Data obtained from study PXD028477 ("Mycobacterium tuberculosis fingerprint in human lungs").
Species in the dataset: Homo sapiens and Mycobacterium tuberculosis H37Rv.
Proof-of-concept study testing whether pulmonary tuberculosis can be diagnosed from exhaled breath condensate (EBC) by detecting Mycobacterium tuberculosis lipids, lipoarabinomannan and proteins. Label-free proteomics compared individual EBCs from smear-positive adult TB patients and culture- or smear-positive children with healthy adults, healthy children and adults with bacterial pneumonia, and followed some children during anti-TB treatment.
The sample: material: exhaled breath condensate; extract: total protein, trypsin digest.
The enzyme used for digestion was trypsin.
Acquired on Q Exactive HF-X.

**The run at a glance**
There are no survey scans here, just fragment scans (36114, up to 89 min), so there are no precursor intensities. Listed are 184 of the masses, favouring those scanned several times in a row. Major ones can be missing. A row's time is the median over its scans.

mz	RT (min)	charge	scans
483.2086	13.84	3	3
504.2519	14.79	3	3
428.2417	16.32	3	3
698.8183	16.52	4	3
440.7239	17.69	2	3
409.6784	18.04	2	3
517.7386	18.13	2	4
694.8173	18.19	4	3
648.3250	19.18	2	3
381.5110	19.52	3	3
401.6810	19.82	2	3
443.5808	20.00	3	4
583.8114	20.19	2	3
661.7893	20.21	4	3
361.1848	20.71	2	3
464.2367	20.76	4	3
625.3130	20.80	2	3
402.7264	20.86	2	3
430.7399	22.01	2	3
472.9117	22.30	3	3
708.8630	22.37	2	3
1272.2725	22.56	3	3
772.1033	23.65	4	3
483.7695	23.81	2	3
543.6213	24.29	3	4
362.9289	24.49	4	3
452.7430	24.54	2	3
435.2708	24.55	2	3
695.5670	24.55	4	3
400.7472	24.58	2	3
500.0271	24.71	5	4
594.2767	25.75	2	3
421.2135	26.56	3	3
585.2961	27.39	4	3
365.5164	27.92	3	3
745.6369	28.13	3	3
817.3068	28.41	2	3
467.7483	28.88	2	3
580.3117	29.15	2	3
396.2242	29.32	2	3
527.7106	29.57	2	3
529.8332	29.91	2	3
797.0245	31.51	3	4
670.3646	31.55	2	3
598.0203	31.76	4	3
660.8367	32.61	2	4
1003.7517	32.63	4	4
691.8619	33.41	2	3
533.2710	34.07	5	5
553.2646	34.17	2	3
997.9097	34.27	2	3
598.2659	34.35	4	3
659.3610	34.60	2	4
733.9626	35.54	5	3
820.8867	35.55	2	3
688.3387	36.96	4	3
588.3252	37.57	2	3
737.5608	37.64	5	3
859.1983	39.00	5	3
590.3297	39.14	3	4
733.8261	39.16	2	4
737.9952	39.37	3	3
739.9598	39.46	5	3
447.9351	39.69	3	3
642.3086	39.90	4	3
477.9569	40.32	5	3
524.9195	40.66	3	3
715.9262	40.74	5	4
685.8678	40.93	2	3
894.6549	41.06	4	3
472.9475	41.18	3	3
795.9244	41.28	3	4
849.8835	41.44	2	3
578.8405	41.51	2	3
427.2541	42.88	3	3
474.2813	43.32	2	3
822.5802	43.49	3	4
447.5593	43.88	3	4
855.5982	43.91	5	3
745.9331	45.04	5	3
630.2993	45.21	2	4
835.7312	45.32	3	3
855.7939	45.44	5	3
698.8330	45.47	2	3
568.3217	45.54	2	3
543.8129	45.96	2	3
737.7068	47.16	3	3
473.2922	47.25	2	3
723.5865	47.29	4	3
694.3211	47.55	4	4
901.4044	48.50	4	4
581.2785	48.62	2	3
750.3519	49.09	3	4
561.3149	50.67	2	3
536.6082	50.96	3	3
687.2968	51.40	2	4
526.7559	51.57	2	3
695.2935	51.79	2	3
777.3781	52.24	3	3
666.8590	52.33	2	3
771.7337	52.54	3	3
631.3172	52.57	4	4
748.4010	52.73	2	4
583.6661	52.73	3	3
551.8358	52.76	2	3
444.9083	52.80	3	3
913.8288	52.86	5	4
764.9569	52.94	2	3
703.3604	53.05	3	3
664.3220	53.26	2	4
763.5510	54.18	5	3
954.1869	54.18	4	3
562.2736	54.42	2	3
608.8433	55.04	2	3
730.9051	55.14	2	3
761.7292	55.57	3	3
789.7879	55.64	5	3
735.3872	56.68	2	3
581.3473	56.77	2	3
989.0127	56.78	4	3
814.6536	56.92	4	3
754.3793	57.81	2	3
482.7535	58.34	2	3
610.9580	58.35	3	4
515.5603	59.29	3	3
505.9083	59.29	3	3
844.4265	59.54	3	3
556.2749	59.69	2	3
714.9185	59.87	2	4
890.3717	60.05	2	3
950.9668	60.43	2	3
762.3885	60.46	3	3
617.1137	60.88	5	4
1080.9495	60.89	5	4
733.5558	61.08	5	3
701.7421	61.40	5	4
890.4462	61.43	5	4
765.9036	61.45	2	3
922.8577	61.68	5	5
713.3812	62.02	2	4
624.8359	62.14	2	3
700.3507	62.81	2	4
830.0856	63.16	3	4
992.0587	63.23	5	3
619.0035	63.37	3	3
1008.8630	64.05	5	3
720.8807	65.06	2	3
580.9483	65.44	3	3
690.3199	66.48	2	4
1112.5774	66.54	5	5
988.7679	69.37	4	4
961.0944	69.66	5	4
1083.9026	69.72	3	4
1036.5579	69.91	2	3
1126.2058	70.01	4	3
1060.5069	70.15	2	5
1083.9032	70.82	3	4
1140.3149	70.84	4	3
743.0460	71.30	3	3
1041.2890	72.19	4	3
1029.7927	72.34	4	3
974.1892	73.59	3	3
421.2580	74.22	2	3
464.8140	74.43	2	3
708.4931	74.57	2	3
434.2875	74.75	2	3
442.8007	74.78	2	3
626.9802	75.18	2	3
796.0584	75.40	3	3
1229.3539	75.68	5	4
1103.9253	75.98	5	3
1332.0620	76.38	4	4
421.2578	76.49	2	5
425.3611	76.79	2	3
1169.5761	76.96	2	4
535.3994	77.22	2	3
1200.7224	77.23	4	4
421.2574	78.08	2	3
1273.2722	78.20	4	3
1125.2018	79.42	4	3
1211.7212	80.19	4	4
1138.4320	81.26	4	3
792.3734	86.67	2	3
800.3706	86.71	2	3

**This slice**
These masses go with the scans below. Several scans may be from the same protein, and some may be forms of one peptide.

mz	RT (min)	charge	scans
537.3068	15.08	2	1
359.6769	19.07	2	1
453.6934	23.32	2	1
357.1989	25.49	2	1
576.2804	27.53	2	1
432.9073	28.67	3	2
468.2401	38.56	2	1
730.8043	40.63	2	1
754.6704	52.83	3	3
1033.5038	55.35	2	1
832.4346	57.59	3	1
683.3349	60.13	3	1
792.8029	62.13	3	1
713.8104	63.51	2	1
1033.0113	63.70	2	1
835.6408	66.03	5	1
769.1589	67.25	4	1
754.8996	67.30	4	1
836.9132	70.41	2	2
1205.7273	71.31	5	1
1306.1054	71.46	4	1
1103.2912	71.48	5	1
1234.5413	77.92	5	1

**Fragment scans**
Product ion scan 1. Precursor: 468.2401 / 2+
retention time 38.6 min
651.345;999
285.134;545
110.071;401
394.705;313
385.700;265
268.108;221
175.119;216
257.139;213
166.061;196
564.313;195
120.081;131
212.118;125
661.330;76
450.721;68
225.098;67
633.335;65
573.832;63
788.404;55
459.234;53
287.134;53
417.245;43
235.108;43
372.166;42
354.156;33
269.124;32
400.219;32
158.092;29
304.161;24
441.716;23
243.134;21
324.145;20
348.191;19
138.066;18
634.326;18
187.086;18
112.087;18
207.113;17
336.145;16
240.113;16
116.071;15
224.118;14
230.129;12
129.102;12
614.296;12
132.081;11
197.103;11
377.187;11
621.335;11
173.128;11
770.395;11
Possible identities: {"FHSFIER": "confident"}
Fragment annotation: {"175.119": "y1", "304.161": "y2", "417.245": "y3", "564.313": "y4", "651.345": "y5", "788.404": "y6", "394.705": "y6++", "285.134": "b2", "372.166": "b3", "158.092": "y1-NH3", "287.134": "y2-NH3", "400.219": "y3-NH3", "633.335": "y5-H2O", "770.395": "y6-H2O", "385.700": "y6-H2O++", "354.156": "b3-H2O", "257.139": "a2", "459.234": "p-H2O++", "197.103": "internal-HS-CO", "207.113": "internal-SF-CO", "225.098": "internal-HS", "235.108": "internal-SF", "243.134": "internal-IE", "348.191": "internal-SFI", "110.071": "immonium H", "112.087": "immonium R-NH3", "120.081": "immonium F"}

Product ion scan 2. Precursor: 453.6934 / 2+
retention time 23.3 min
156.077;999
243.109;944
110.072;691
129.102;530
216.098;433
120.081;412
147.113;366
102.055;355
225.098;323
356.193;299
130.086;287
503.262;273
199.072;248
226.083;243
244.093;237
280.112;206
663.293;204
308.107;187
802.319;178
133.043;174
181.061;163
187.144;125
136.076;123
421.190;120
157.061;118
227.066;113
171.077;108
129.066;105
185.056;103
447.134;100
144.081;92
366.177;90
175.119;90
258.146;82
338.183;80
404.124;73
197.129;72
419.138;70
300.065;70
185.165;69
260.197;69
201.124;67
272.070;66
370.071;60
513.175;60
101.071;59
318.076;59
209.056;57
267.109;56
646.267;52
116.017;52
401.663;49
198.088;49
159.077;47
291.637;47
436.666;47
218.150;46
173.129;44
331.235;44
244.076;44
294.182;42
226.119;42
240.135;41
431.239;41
Possible identities: {"NEC(+57.02)FLSH": "confident"}
Fragment annotation: {"156.077": "y1", "243.109": "y2", "356.193": "y3", "503.262": "y4", "663.293": "y5", "244.093": "b2", "404.124": "b3", "225.098": "y2-H2O", "338.183": "y3-H2O", "226.083": "b2-H2O", "227.066": "b2-NH3", "646.267": "b5-H2O", "216.098": "a2", "173.129": "internal-LS-CO", "201.124": "internal-LS", "280.112": "internal-C(+57.02)F-CO", "308.107": "internal-C(+57.02)F", "421.190": "internal-C(+57.02)FL", "102.055": "immonium E", "110.072": "immonium H", "120.081": "immonium F", "133.043": "immonium C(cam)"}

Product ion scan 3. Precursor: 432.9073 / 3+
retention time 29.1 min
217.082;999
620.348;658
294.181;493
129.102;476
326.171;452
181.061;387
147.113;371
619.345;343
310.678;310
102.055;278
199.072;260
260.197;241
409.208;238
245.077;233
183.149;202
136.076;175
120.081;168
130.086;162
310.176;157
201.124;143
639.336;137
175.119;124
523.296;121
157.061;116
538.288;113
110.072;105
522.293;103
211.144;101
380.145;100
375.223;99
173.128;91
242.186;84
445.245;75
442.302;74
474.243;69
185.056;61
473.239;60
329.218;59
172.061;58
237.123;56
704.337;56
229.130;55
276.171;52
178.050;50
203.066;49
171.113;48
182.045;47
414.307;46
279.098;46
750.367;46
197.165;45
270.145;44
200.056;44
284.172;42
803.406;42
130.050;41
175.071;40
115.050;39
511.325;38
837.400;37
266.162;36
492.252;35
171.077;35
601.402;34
Possible identities: {"KLSISETYDLK": "confident"}
Fragment annotation: {"147.113": "y1", "260.197": "y2", "375.223": "y3", "538.288": "y4", "639.336": "y5", "242.186": "b2", "329.218": "b3", "442.302": "b4", "129.102": "y1-H2O", "130.086": "y1-NH3", "750.367": "y6-H2O", "837.400": "y7-H2O", "511.325": "b5-H2O", "414.307": "a4", "102.055": "immonium E", "136.076": "immonium Y"}

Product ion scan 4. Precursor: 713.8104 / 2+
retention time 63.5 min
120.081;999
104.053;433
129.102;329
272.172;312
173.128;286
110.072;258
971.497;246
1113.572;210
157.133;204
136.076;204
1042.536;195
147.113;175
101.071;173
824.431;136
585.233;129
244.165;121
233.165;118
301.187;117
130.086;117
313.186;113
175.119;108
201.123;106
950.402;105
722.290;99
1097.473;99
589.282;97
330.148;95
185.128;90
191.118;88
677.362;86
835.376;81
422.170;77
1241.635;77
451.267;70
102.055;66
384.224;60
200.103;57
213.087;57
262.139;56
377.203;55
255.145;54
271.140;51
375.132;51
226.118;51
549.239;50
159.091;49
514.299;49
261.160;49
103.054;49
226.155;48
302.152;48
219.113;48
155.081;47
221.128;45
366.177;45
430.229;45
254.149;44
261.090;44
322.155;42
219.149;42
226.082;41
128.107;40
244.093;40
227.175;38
Possible identities: {"(+27.99)-LGMFDLHYC(+57.02)DK": "fairly confident"}
Fragment annotation: {"147.113": "y1", "262.139": "y2", "422.170": "y3", "585.233": "y4", "722.290": "y5", "835.376": "y6", "950.402": "y7", "1097.473": "y8", "549.239": "y8++", "330.148": "b3", "129.102": "y1-H2O", "130.086": "y1-NH3", "302.152": "a3", "366.177": "internal-DLH", "104.053": "immonium M", "110.072": "immonium H", "120.081": "immonium F", "136.076": "immonium Y"}

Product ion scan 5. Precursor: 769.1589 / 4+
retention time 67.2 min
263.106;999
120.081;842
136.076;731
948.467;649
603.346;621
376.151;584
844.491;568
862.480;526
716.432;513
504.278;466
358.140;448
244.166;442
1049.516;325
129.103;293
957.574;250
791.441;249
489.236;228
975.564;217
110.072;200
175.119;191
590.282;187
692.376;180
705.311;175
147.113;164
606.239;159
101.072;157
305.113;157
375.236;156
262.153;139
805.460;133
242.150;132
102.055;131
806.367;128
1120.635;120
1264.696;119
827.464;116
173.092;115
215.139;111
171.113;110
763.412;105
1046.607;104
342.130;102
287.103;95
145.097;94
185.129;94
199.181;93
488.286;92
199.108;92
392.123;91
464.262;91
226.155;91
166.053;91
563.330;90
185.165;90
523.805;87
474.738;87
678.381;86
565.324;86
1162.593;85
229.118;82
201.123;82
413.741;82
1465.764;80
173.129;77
Possible identities: {"VVH(+57.02)AVEVALATFNAESNGSYLQLVEISR": "leaning"}
Fragment annotation: {"175.119": "y1", "262.153": "y2", "375.236": "y3", "504.278": "y4", "603.346": "y5", "716.432": "y6", "844.491": "y7", "957.574": "y8", "1120.635": "y9", "1264.696": "y11", "1465.764": "y13", "464.262": "b4", "563.330": "b5", "692.376": "b6", "791.441": "b7", "862.480": "b8", "975.564": "b9", "488.286": "b9++", "1046.607": "b10", "523.805": "b10++", "827.464": "y7-NH3", "413.741": "y7-H2O++", "565.324": "b11-H2O++", "145.097": "internal-AT-CO", "171.113": "internal-AV", "173.092": "internal-AT", "173.129": "internal-IS-CO", "185.129": "internal-AL", "201.123": "internal-IS", "229.118": "internal-VE", "242.150": "internal-LQ", "101.072": "immonium Q", "102.055": "immonium E", "110.072": "immonium H", "120.081": "immonium F", "136.076": "immonium Y"}

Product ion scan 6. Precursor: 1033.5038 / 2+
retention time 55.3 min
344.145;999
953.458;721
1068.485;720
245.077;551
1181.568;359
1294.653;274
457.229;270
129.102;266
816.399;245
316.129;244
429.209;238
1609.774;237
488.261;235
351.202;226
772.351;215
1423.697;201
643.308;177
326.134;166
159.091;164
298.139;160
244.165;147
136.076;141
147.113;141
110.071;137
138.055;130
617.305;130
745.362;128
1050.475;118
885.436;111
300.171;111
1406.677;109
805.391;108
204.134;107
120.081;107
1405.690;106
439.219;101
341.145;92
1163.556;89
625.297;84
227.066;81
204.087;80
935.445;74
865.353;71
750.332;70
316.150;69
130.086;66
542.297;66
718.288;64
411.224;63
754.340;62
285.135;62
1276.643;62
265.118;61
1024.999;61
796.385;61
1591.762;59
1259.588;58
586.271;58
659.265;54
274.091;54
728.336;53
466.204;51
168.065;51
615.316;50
Possible identities: {"EDVIWELLN(+0.98)HAQEHFGK": "confident"}
Fragment annotation: {"147.113": "y1", "204.134": "y2", "351.202": "y3", "488.261": "y4", "617.305": "y5", "745.362": "y6", "816.399": "y7", "953.458": "y8", "1068.485": "y9", "1181.568": "y10", "1294.653": "y11", "1423.697": "y12", "1609.774": "y13", "805.391": "y13++", "245.077": "b2", "344.145": "b3", "457.229": "b4", "643.308": "b5", "772.351": "b6", "885.436": "b7", "129.102": "y1-H2O", "130.086": "y1-NH3", "728.336": "y6-NH3", "935.445": "y8-H2O", "1050.475": "y9-H2O", "1163.556": "y10-H2O", "1276.643": "y11-H2O", "1405.690": "y12-H2O", "1406.677": "y12-NH3", "1591.762": "y13-H2O", "796.385": "y13-H2O++", "227.066": "b2-H2O", "326.134": "b3-H2O", "439.219": "b4-H2O", "625.297": "b5-H2O", "754.340": "b6-H2O", "316.150": "a3", "615.316": "a5", "285.135": "internal-HF", "300.171": "internal-IW", "316.129": "internal-WE", "466.204": "internal-HAQE", "542.297": "internal-IWEL", "110.071": "immonium H", "120.081": "immonium F", "159.091": "immonium W"}

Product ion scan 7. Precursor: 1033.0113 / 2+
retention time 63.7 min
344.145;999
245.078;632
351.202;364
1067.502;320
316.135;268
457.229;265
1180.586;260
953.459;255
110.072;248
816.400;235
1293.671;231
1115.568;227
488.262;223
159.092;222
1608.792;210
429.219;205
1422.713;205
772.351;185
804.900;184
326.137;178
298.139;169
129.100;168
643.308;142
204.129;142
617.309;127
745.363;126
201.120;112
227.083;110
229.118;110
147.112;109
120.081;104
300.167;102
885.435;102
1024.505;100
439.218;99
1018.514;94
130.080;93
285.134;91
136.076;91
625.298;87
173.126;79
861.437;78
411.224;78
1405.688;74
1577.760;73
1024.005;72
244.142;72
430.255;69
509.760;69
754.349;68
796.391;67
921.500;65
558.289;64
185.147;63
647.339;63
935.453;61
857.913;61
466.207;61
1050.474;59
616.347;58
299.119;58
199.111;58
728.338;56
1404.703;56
Against scan 6, this peptide measures about 0.99 Da lighter. Recurring here: scan 6's b7, y1, y3, y4, y5, y6, y7 and y8. Shifted by that mass: scan 6's y9 to 1067.502, y10 to 1180.586, y11 to 1293.671, y12 to 1422.713, y13 to 1608.792.
Possible identities: {"EDVIWELLNHAQEHFGK": "confident"}
Fragment annotation: {"147.112": "y1", "351.202": "y3", "488.262": "y4", "617.309": "y5", "745.363": "y6", "816.400": "y7", "953.459": "y8", "1067.502": "y9", "1180.586": "y10", "1293.671": "y11", "647.339": "y11++", "1422.713": "y12", "1608.792": "y13", "804.900": "y13++", "861.437": "y14++", "245.078": "b2", "344.145": "b3", "457.229": "b4", "643.308": "b5", "772.351": "b6", "885.435": "b7", "1577.760": "b13", "857.913": "b14++", "728.338": "y6-NH3", "935.453": "y8-H2O", "1050.474": "y9-NH3", "1404.703": "y12-H2O", "1405.688": "y12-NH3", "796.391": "y13-NH3++", "326.137": "b3-H2O", "439.218": "b4-H2O", "625.298": "b5-H2O", "1024.005": "p-H2O++", "1024.505": "p-NH3++", "285.134": "internal-HF", "466.207": "internal-HAQE", "110.072": "immonium H", "120.081": "immonium F", "159.092": "immonium W"}

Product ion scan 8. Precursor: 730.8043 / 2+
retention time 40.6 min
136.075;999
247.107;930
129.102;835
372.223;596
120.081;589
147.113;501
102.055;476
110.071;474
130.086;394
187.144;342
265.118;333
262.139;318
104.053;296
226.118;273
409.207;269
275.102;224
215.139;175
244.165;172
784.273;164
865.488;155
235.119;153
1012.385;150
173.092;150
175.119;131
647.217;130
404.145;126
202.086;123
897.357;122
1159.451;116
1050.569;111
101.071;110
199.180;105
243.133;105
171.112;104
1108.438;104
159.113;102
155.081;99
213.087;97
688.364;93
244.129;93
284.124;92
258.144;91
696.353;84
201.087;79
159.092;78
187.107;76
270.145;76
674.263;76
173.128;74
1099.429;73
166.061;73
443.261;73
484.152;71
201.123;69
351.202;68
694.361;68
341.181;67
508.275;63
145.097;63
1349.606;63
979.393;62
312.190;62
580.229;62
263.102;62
Possible identities: {"LGMFDLHYC(+119.00)DK": "fairly confident"}
Fragment annotation: {"147.113": "y1", "262.139": "y2", "484.152": "y3", "647.217": "y4", "784.273": "y5", "897.357": "y6", "1012.385": "y7", "1159.451": "y8", "580.229": "y8++", "674.263": "y10++", "171.112": "b2", "129.102": "y1-H2O", "130.086": "y1-NH3", "244.129": "y2-H2O", "104.053": "immonium M", "110.071": "immonium H", "120.081": "immonium F", "136.075": "immonium Y"}

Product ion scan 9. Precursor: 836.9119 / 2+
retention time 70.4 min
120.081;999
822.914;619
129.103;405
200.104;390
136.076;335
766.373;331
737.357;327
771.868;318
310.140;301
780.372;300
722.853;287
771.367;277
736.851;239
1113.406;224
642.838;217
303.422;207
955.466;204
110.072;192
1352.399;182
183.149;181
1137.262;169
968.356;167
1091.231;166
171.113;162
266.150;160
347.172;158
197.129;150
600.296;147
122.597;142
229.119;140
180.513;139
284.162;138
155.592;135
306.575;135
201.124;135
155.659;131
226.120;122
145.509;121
Possible identities: unassigned

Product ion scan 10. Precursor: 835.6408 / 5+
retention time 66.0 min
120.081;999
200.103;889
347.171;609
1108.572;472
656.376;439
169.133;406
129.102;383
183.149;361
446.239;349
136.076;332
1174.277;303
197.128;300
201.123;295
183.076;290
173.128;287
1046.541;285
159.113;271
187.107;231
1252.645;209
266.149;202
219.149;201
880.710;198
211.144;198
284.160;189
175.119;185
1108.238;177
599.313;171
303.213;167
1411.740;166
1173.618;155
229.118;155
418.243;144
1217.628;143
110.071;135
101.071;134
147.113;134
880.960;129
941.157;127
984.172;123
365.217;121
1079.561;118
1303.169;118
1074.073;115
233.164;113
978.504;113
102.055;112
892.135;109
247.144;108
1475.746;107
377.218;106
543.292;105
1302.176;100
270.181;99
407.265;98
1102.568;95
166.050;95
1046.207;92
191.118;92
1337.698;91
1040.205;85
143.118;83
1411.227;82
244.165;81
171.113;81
Possible identities: {"AQFVPLPVSVSVEFAVAATDC(+57.02)IAKEVVDPTK(+58.01)C(+57.02)NLLAEK": "doubtful", "AQFVPLPVSVSVEFAVAATDC(+57.02)IAK(+58.01)EVVDPTKC(+57.02)NLLAEK": "doubtful"}
Localization is not certain.
Fragment annotation (best match): {"147.113": "y1", "1252.645": "y22++", "1302.176": "y23++", "1337.698": "y24++", "892.135": "y24+++", "1411.227": "y25++", "941.157": "y25+++", "1475.746": "y26++", "984.172": "y26+++", "1046.207": "y28+++", "1108.238": "y30+++", "1173.618": "y32+++", "200.103": "b2", "347.171": "b3", "446.239": "b4", "543.292": "b5", "656.376": "b6", "183.076": "b2-NH3", "101.071": "immonium Q", "102.055": "immonium E", "120.081": "immonium F", "1046.541": "y28+++ isotope", "1108.572": "y30+++ isotope", "1411.740": "y25++ isotope"}

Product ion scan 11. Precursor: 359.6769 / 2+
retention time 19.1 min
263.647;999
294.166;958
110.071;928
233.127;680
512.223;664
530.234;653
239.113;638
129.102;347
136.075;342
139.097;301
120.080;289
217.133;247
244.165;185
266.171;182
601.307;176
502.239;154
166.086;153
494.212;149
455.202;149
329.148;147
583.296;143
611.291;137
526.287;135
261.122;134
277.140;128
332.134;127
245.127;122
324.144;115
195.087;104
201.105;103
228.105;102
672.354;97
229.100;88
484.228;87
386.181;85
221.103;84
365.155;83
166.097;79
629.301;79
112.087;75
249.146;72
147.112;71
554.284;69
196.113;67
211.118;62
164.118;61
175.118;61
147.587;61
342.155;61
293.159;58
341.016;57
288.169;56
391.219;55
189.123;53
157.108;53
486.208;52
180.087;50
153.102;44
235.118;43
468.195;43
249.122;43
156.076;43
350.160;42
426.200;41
Possible identities: {"HTFSGVA": "fairly confident"}
Fragment annotation: {"189.123": "y2", "239.113": "b2", "386.181": "b3", "530.234": "b5", "629.301": "b6", "221.103": "b2-H2O", "455.202": "b4-H2O", "228.105": "b4-H2O++", "512.223": "b5-H2O", "611.291": "b6-H2O", "211.118": "a2", "502.239": "a5", "601.307": "a6", "110.071": "immonium H", "120.080": "immonium F"}

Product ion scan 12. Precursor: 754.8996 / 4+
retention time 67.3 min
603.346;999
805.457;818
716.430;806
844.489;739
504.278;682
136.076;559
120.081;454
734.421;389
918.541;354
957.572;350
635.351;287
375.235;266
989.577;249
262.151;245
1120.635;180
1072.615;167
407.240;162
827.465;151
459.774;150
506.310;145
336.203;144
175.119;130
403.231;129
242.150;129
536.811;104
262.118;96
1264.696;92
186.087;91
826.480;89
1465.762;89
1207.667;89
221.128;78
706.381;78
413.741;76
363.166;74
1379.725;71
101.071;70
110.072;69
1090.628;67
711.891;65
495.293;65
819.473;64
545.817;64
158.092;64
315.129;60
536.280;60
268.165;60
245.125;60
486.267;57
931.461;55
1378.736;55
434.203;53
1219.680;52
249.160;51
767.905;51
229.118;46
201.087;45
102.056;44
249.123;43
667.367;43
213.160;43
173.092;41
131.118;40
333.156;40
Possible identities: {"VVHAVEVALATFNAESNGSYLQLVEISR": "confident"}
Fragment annotation: {"175.119": "y1", "262.151": "y2", "375.235": "y3", "504.278": "y4", "603.346": "y5", "716.430": "y6", "844.489": "y7", "957.572": "y8", "1120.635": "y9", "1207.667": "y10", "1264.696": "y11", "1378.736": "y12", "1465.762": "y13", "336.203": "b3", "407.240": "b4", "506.310": "b5", "635.351": "b6", "734.421": "b7", "805.457": "b8", "403.231": "b8++", "918.541": "b9", "459.774": "b9++", "989.577": "b10", "495.293": "b10++", "1090.628": "b11", "545.817": "b11++", "711.891": "b14++", "158.092": "y1-NH3", "245.125": "y2-NH3", "486.267": "y4-H2O", "826.480": "y7-H2O", "827.465": "y7-NH3", "413.741": "y7-H2O++", "1072.615": "b11-H2O", "536.811": "b11-H2O++", "1219.680": "b12-H2O", "667.367": "b13-H2O++", "767.905": "b15-NH3++", "173.092": "internal-AT", "186.087": "internal-NA", "201.087": "internal-AE", "213.160": "internal-LV", "221.128": "internal-TF-CO", "229.118": "internal-VE", "242.150": "internal-LQ", "249.123": "internal-TF", "262.118": "internal-FN", "315.129": "internal-NAE", "333.156": "internal-FNA", "363.166": "internal-TFN", "434.203": "internal-ATFN", "101.071": "immonium Q", "102.056": "immonium E", "110.072": "immonium H", "120.081": "immonium F", "136.076": "immonium Y"}

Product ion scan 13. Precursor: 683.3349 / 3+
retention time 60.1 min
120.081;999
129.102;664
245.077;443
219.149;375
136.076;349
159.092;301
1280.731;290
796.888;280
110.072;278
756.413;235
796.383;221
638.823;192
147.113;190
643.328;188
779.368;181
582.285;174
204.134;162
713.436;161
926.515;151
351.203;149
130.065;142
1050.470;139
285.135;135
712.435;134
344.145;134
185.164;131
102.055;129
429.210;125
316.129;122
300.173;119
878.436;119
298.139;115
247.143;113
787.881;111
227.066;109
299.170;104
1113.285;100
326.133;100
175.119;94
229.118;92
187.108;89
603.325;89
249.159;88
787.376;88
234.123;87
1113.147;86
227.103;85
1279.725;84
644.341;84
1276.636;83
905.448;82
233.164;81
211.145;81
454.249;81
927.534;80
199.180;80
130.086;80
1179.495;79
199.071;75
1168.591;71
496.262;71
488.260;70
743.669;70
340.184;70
Possible identities: {"EDVIWELLN(-17.03)HAQEHFGK": "tentative", "EDVIWELLNHAQ(-17.03)EHFGK": "doubtful"}
Localization is not certain.
Fragment annotation (best match): {"147.113": "y1", "204.134": "y2", "351.203": "y3", "488.260": "y4", "1050.470": "y9", "582.285": "y10++", "1276.636": "y11", "638.823": "y11++", "796.383": "y13++", "245.077": "b2", "344.145": "b3", "129.102": "y1-H2O", "130.086": "y1-NH3", "187.108": "y2-NH3", "787.376": "y13-H2O++", "787.881": "y13-NH3++", "227.066": "b2-H2O", "326.133": "b3-H2O", "102.055": "a1", "285.135": "internal-HF", "300.173": "internal-IW", "316.129": "internal-WE", "429.210": "internal-IWE", "110.072": "immonium H", "120.081": "immonium F", "159.092": "immonium W", "796.888": "y13++ isotope"}

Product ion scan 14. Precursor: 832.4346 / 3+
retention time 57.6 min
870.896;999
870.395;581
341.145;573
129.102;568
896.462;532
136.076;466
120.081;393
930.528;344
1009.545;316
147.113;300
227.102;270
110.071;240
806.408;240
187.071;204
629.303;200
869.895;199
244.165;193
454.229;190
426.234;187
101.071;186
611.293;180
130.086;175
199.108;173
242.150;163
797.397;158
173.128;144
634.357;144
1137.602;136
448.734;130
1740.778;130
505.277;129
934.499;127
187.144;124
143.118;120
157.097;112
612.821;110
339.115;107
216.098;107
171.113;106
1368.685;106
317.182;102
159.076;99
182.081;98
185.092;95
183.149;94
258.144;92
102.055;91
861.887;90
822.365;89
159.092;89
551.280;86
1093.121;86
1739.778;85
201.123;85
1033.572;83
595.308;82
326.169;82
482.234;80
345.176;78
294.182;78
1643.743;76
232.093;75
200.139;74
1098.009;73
Possible identities: {"SPTSQEVMFLTIQVKGPTQEFK": "fairly confident"}
Fragment annotation: {"147.113": "y1", "294.182": "y2", "551.280": "y4", "806.408": "y7", "934.499": "y8", "1033.572": "y9", "185.092": "b2", "129.102": "y1-H2O", "130.086": "y1-NH3", "157.097": "a2", "258.144": "a3", "101.071": "immonium Q", "102.055": "immonium E", "120.081": "immonium F"}

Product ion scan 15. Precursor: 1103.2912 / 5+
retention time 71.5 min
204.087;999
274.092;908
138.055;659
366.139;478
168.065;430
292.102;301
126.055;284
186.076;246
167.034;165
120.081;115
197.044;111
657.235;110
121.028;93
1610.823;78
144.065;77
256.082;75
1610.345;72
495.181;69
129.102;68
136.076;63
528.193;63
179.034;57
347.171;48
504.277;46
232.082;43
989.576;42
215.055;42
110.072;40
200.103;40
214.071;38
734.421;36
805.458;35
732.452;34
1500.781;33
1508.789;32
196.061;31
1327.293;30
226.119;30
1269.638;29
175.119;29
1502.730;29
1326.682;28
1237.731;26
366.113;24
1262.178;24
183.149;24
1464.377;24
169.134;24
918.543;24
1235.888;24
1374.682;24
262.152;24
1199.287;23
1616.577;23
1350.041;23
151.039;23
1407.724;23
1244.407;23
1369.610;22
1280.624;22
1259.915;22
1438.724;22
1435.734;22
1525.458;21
Possible identities: {"VVHAVEVALATFNAESN(+2495.87)GSYLQLVEISR": "fairly confident"}
Fragment annotation: {"175.119": "y1", "262.152": "y2", "504.277": "y4", "734.421": "b7", "805.458": "b8", "918.543": "b9", "989.576": "b10", "138.055": "HexNAc fragment", "144.065": "HexNAc fragment", "168.065": "HexNAc-2H2O", "186.076": "HexNAc-H2O", "204.087": "HexNAc", "274.092": "NeuAc-H2O", "292.102": "NeuAc", "366.139": "HexHexNAc", "528.193": "Hex2HexNAc", "657.235": "HexHexNAcNeuAc", "1508.789": "Y0++", "1610.345": "Y1++", "110.072": "immonium H", "120.081": "immonium F", "136.076": "immonium Y"}

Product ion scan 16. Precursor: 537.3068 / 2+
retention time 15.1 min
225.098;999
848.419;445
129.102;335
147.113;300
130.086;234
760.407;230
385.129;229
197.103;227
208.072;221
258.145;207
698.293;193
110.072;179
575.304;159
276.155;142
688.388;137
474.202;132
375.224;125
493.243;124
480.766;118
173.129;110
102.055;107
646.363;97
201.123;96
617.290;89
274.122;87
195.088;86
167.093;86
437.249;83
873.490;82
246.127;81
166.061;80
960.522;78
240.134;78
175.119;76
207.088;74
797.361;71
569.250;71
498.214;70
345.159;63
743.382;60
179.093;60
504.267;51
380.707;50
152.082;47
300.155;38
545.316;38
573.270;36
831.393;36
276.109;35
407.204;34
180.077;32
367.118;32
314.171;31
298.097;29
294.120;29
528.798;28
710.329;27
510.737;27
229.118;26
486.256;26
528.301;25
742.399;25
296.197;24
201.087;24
Possible identities: {"LSINTQNKR": "confident"}
Fragment annotation: {"175.119": "y1", "545.316": "y4", "646.363": "y5", "760.407": "y6", "380.707": "y6++", "873.490": "y7", "437.249": "y7++", "960.522": "y8", "480.766": "y8++", "201.123": "b2", "742.399": "y6-H2O", "743.382": "y6-NH3", "296.197": "b3-H2O", "173.129": "a2", "528.301": "p-H2O++", "528.798": "p-NH3++"}
Probably co-isolated: SHC(+57.02)IAEVEK, 2+, precursor 536.76. Ions: y1 147.113, b2 225.098, y2 276.155, y3 375.224, b3 385.129, b4 498.214, y4 504.267, b5 569.250, y5 575.304, y6 688.388, b6 698.293, b7 797.361, y7 848.419

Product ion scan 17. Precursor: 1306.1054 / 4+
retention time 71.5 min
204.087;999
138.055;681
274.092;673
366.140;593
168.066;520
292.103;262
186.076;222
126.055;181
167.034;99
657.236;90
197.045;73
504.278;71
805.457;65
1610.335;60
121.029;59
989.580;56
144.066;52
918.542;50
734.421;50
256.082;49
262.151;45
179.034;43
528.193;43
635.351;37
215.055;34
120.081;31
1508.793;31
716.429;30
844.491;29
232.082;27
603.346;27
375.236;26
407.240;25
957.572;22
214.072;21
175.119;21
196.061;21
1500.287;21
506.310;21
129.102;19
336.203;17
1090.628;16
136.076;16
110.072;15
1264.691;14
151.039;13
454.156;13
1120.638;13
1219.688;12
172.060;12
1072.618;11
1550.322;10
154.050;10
Possible identities: {"VVHAVEVALATFNAESNGSYLQLVEISR carrying about 2205 Da of N-glycan of unsettled composition": "fairly confident"}
Fragment annotation: {"175.119": "y1", "262.151": "y2", "375.236": "y3", "504.278": "y4", "603.346": "y5", "716.429": "y6", "844.491": "y7", "957.572": "y8", "1120.638": "y9", "1264.691": "y11", "336.203": "b3", "407.240": "b4", "506.310": "b5", "635.351": "b6", "734.421": "b7", "805.457": "b8", "918.542": "b9", "989.580": "b10", "1090.628": "b11", "1072.618": "b11-H2O", "1219.688": "b12-H2O", "138.055": "HexNAc fragment", "144.066": "HexNAc fragment", "168.066": "HexNAc-2H2O", "186.076": "HexNAc-H2O", "204.087": "HexNAc", "274.092": "NeuAc-H2O", "292.103": "NeuAc", "366.140": "HexHexNAc", "528.193": "Hex2HexNAc", "657.236": "HexHexNAcNeuAc", "1508.793": "Y0++", "1610.335": "Y1++", "110.072": "immonium H", "120.081": "immonium F", "136.076": "immonium Y"}

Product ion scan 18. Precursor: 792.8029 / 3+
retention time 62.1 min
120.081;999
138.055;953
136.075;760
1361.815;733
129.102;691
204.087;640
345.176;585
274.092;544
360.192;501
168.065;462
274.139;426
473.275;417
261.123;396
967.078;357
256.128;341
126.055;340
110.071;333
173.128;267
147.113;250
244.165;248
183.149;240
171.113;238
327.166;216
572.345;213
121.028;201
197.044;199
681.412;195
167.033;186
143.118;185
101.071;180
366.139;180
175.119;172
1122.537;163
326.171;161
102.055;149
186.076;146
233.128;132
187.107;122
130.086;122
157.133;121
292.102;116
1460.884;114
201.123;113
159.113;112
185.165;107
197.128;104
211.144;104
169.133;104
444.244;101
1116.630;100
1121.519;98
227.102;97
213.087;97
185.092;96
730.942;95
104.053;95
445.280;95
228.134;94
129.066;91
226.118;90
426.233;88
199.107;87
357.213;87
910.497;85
Possible identities: {"SSVAVPYVIVPLKIGLHEVEVK": "fairly confident"}
Fragment annotation: {"147.113": "y1", "910.497": "y8", "1361.815": "y12", "681.412": "y12++", "1460.884": "y13", "730.942": "y13++", "967.078": "y17++", "274.139": "b3", "345.176": "b4", "444.244": "b5", "129.102": "y1-H2O", "130.086": "y1-NH3", "357.213": "y3-H2O", "256.128": "b3-H2O", "327.166": "b4-H2O", "426.233": "b5-H2O", "360.192": "internal-VPY", "473.275": "internal-PYVI", "572.345": "internal-PYVIV", "102.055": "immonium E", "110.071": "immonium H", "136.075": "immonium Y"}

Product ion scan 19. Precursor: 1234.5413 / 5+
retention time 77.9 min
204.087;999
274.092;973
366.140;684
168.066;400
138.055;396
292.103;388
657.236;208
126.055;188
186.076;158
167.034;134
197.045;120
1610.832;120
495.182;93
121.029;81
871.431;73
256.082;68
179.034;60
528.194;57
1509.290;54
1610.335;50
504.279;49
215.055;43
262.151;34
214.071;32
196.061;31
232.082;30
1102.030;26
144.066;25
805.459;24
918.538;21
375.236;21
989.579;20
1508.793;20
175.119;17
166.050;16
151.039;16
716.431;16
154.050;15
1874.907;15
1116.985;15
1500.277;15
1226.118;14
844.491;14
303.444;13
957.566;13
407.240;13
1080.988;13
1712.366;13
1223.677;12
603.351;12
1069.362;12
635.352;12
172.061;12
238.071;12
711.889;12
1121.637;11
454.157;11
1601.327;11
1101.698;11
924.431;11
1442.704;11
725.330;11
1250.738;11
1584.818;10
Possible identities: {"VVHAVEVALATFNAESN(+3152.10)GSYLQLVEISR": "fairly confident"}
Fragment annotation: {"175.119": "y1", "262.151": "y2", "375.236": "y3", "504.279": "y4", "603.351": "y5", "716.431": "y6", "844.491": "y7", "957.566": "y8", "407.240": "b4", "635.352": "b6", "805.459": "b8", "918.538": "b9", "989.579": "b10", "711.889": "b14++", "138.055": "HexNAc fragment", "144.066": "HexNAc fragment", "168.066": "HexNAc-2H2O", "186.076": "HexNAc-H2O", "204.087": "HexNAc", "274.092": "NeuAc-H2O", "292.103": "NeuAc", "366.140": "HexHexNAc", "528.194": "Hex2HexNAc", "657.236": "HexHexNAcNeuAc", "1508.793": "Y0++", "1610.335": "Y1++", "1509.290": "Y0++ isotope", "1610.832": "Y1++ isotope"}

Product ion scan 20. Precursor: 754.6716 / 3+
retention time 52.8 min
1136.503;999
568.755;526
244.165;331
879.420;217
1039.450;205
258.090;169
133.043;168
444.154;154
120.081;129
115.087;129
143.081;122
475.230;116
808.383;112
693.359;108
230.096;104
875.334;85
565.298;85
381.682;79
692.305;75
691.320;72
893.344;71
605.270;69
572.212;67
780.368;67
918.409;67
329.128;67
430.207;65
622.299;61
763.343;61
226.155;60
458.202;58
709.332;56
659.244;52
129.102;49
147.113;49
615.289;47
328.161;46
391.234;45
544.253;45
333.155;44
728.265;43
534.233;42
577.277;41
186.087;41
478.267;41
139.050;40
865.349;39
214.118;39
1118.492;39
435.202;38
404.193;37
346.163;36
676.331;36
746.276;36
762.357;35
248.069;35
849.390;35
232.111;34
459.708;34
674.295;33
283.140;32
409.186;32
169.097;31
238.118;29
Possible identities: {"AAANFFSASC(+57.02)VPC(+57.02)ADQSSFPK": "confident"}
Fragment annotation: {"147.113": "y1", "244.165": "y2", "391.234": "y3", "478.267": "y4", "565.298": "y5", "693.359": "y6", "808.383": "y7", "879.420": "y8", "1039.450": "y9", "1136.503": "y10", "568.755": "y10++", "143.081": "b2", "214.118": "b3", "328.161": "b4", "475.230": "b5", "622.299": "b6", "709.332": "b7", "780.368": "b8", "129.102": "y1-H2O", "226.155": "y2-H2O", "676.331": "y6-NH3", "1118.492": "y10-H2O", "458.202": "b5-NH3", "605.270": "b6-NH3", "691.320": "b7-H2O", "692.305": "b7-NH3", "762.357": "b8-H2O", "763.343": "b8-NH3", "849.390": "b9-H2O", "115.087": "a2", "186.087": "internal-AN", "230.096": "internal-PC(+57.02)-CO", "248.069": "internal-SC(+57.02)", "258.090": "internal-PC(+57.02)", "329.128": "internal-PC(+57.02)A", "333.155": "internal-ANF", "404.193": "internal-AANF", "409.186": "internal-NFF", "444.154": "internal-PC(+57.02)AD", "572.212": "internal-PC(+57.02)ADQ", "659.244": "internal-PC(+57.02)ADQS", "120.081": "immonium F", "133.043": "immonium C(cam)"}

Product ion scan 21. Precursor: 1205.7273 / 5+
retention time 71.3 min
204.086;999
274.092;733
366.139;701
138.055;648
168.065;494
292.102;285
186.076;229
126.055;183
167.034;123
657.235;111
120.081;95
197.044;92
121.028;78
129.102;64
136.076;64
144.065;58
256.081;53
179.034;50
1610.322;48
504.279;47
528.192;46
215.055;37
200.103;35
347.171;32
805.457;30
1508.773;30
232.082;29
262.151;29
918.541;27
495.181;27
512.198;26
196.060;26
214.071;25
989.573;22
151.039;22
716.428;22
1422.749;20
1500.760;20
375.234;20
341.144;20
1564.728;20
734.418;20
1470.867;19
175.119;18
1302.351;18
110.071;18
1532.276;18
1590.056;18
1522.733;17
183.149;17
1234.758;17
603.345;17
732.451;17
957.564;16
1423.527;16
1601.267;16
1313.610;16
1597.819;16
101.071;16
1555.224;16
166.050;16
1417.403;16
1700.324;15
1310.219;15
Possible identities: {"VVHAVEVALATFNAESN(+3007.06)GSYLQLVEISR with an M+1 precursor": "fairly confident"}
Fragment annotation: {"175.119": "y1", "262.151": "y2", "375.234": "y3", "504.279": "y4", "603.345": "y5", "716.428": "y6", "957.564": "y8", "734.418": "b7", "805.457": "b8", "918.541": "b9", "989.573": "b10", "138.055": "HexNAc fragment", "144.065": "HexNAc fragment", "168.065": "HexNAc-2H2O", "186.076": "HexNAc-H2O", "204.086": "HexNAc", "274.092": "NeuAc-H2O", "292.102": "NeuAc", "366.139": "HexHexNAc", "512.198": "HexHexNAcFuc", "528.192": "Hex2HexNAc", "657.235": "HexHexNAcNeuAc", "1508.773": "Y0++", "1610.322": "Y1++", "101.071": "immonium Q", "110.071": "immonium H", "120.081": "immonium F", "136.076": "immonium Y"}

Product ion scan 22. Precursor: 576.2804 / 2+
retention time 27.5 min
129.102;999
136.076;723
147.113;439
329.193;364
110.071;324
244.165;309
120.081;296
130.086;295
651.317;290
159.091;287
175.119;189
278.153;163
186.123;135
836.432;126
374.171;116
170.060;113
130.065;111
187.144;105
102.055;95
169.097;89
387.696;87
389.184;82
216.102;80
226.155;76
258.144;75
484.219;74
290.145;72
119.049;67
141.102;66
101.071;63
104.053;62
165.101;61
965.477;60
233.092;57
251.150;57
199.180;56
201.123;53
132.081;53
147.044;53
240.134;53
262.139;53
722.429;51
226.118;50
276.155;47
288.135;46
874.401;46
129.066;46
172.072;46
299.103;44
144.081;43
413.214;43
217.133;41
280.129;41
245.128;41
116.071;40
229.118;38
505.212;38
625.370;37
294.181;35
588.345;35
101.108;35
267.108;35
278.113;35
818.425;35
Possible identities: {"WEK(+57.02)PFEMK": "fairly confident"}
Fragment annotation: {"147.113": "y1", "278.153": "y2", "651.317": "y5", "836.432": "y6", "965.477": "y7", "874.401": "b6", "129.102": "y1-H2O", "130.086": "y1-NH3", "389.184": "y3-H2O", "818.425": "y6-H2O", "484.219": "b3-NH3", "288.135": "a2", "374.171": "internal-PFE", "505.212": "internal-PFEM", "101.108": "immonium K", "102.055": "immonium E", "104.053": "immonium M", "120.081": "immonium F", "159.091": "immonium W"}

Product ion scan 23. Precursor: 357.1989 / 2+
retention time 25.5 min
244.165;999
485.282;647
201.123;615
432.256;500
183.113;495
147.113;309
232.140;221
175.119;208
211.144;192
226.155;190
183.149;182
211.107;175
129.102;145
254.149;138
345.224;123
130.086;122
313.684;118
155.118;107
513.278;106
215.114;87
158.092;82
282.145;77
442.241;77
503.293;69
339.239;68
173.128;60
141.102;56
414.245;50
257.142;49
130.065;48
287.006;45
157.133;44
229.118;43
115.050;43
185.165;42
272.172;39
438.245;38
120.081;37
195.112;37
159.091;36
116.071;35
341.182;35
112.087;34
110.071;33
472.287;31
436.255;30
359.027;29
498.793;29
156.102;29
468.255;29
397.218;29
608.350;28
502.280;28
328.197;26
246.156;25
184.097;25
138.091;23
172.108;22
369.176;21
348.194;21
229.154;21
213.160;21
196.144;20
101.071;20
Possible identities: {"D(-18.01)LASLGR": "doubtful", "DLAS(-18.01)LGR": "doubtful"}
Localization is not certain.
Fragment annotation (best match): {"175.119": "y1", "232.140": "y2", "345.224": "y3", "432.256": "y4", "503.293": "y5", "211.107": "b2", "282.145": "b3", "369.176": "b4", "158.092": "y1-NH3", "215.114": "y2-NH3", "328.197": "y3-NH3", "414.245": "y4-H2O", "485.282": "y5-H2O", "183.113": "a2", "254.149": "a3", "341.182": "a4", "348.194": "p-H2O++", "112.087": "immonium R-NH3"}

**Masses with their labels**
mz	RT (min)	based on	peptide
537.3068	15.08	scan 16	LSINTQNKR
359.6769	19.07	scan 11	HTFSGVA
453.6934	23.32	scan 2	NEC(+57.02)FLSH
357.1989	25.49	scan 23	D(-18.01)LASLGR (only a guess)
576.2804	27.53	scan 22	WEK(+57.02)PFEMK
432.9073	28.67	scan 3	KLSISETYDLK
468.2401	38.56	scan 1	FHSFIER
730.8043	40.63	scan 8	LGMFDLHYC(+119.00)DK
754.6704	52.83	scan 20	AAANFFSASC(+57.02)VPC(+57.02)ADQSSFPK
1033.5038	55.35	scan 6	EDVIWELLN(+0.98)HAQEHFGK
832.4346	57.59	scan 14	SPTSQEVMFLTIQVKGPTQEFK
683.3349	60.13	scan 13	EDVIWELLN(-17.03)HAQEHFGK (only a guess)
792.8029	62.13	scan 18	SSVAVPYVIVPLKIGLHEVEVK
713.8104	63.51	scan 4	(+27.99)-LGMFDLHYC(+57.02)DK
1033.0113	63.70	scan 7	EDVIWELLNHAQEHFGK
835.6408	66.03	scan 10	AQFVPLPVSVSVEFAVAATDC(+57.02)IAKEVVDPTK(+58.01)C(+57.02)NLLAEK (only a guess)
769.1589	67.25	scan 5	VVH(+57.02)AVEVALATFNAESNGSYLQLVEISR (uncertain)
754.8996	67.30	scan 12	VVHAVEVALATFNAESNGSYLQLVEISR
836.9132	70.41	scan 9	unlabelled
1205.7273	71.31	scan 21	VVHAVEVALATFNAESN(+3007.06)GSYLQLVEISR with an M+1 precursor
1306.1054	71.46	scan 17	VVHAVEVALATFNAESNGSYLQLVEISR, glycosylated (about 2205 Da of glycan, composition uncertain)
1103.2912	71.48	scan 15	VVHAVEVALATFNAESN(+2495.87)GSYLQLVEISR
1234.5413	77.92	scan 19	VVHAVEVALATFNAESN(+3152.10)GSYLQLVEISR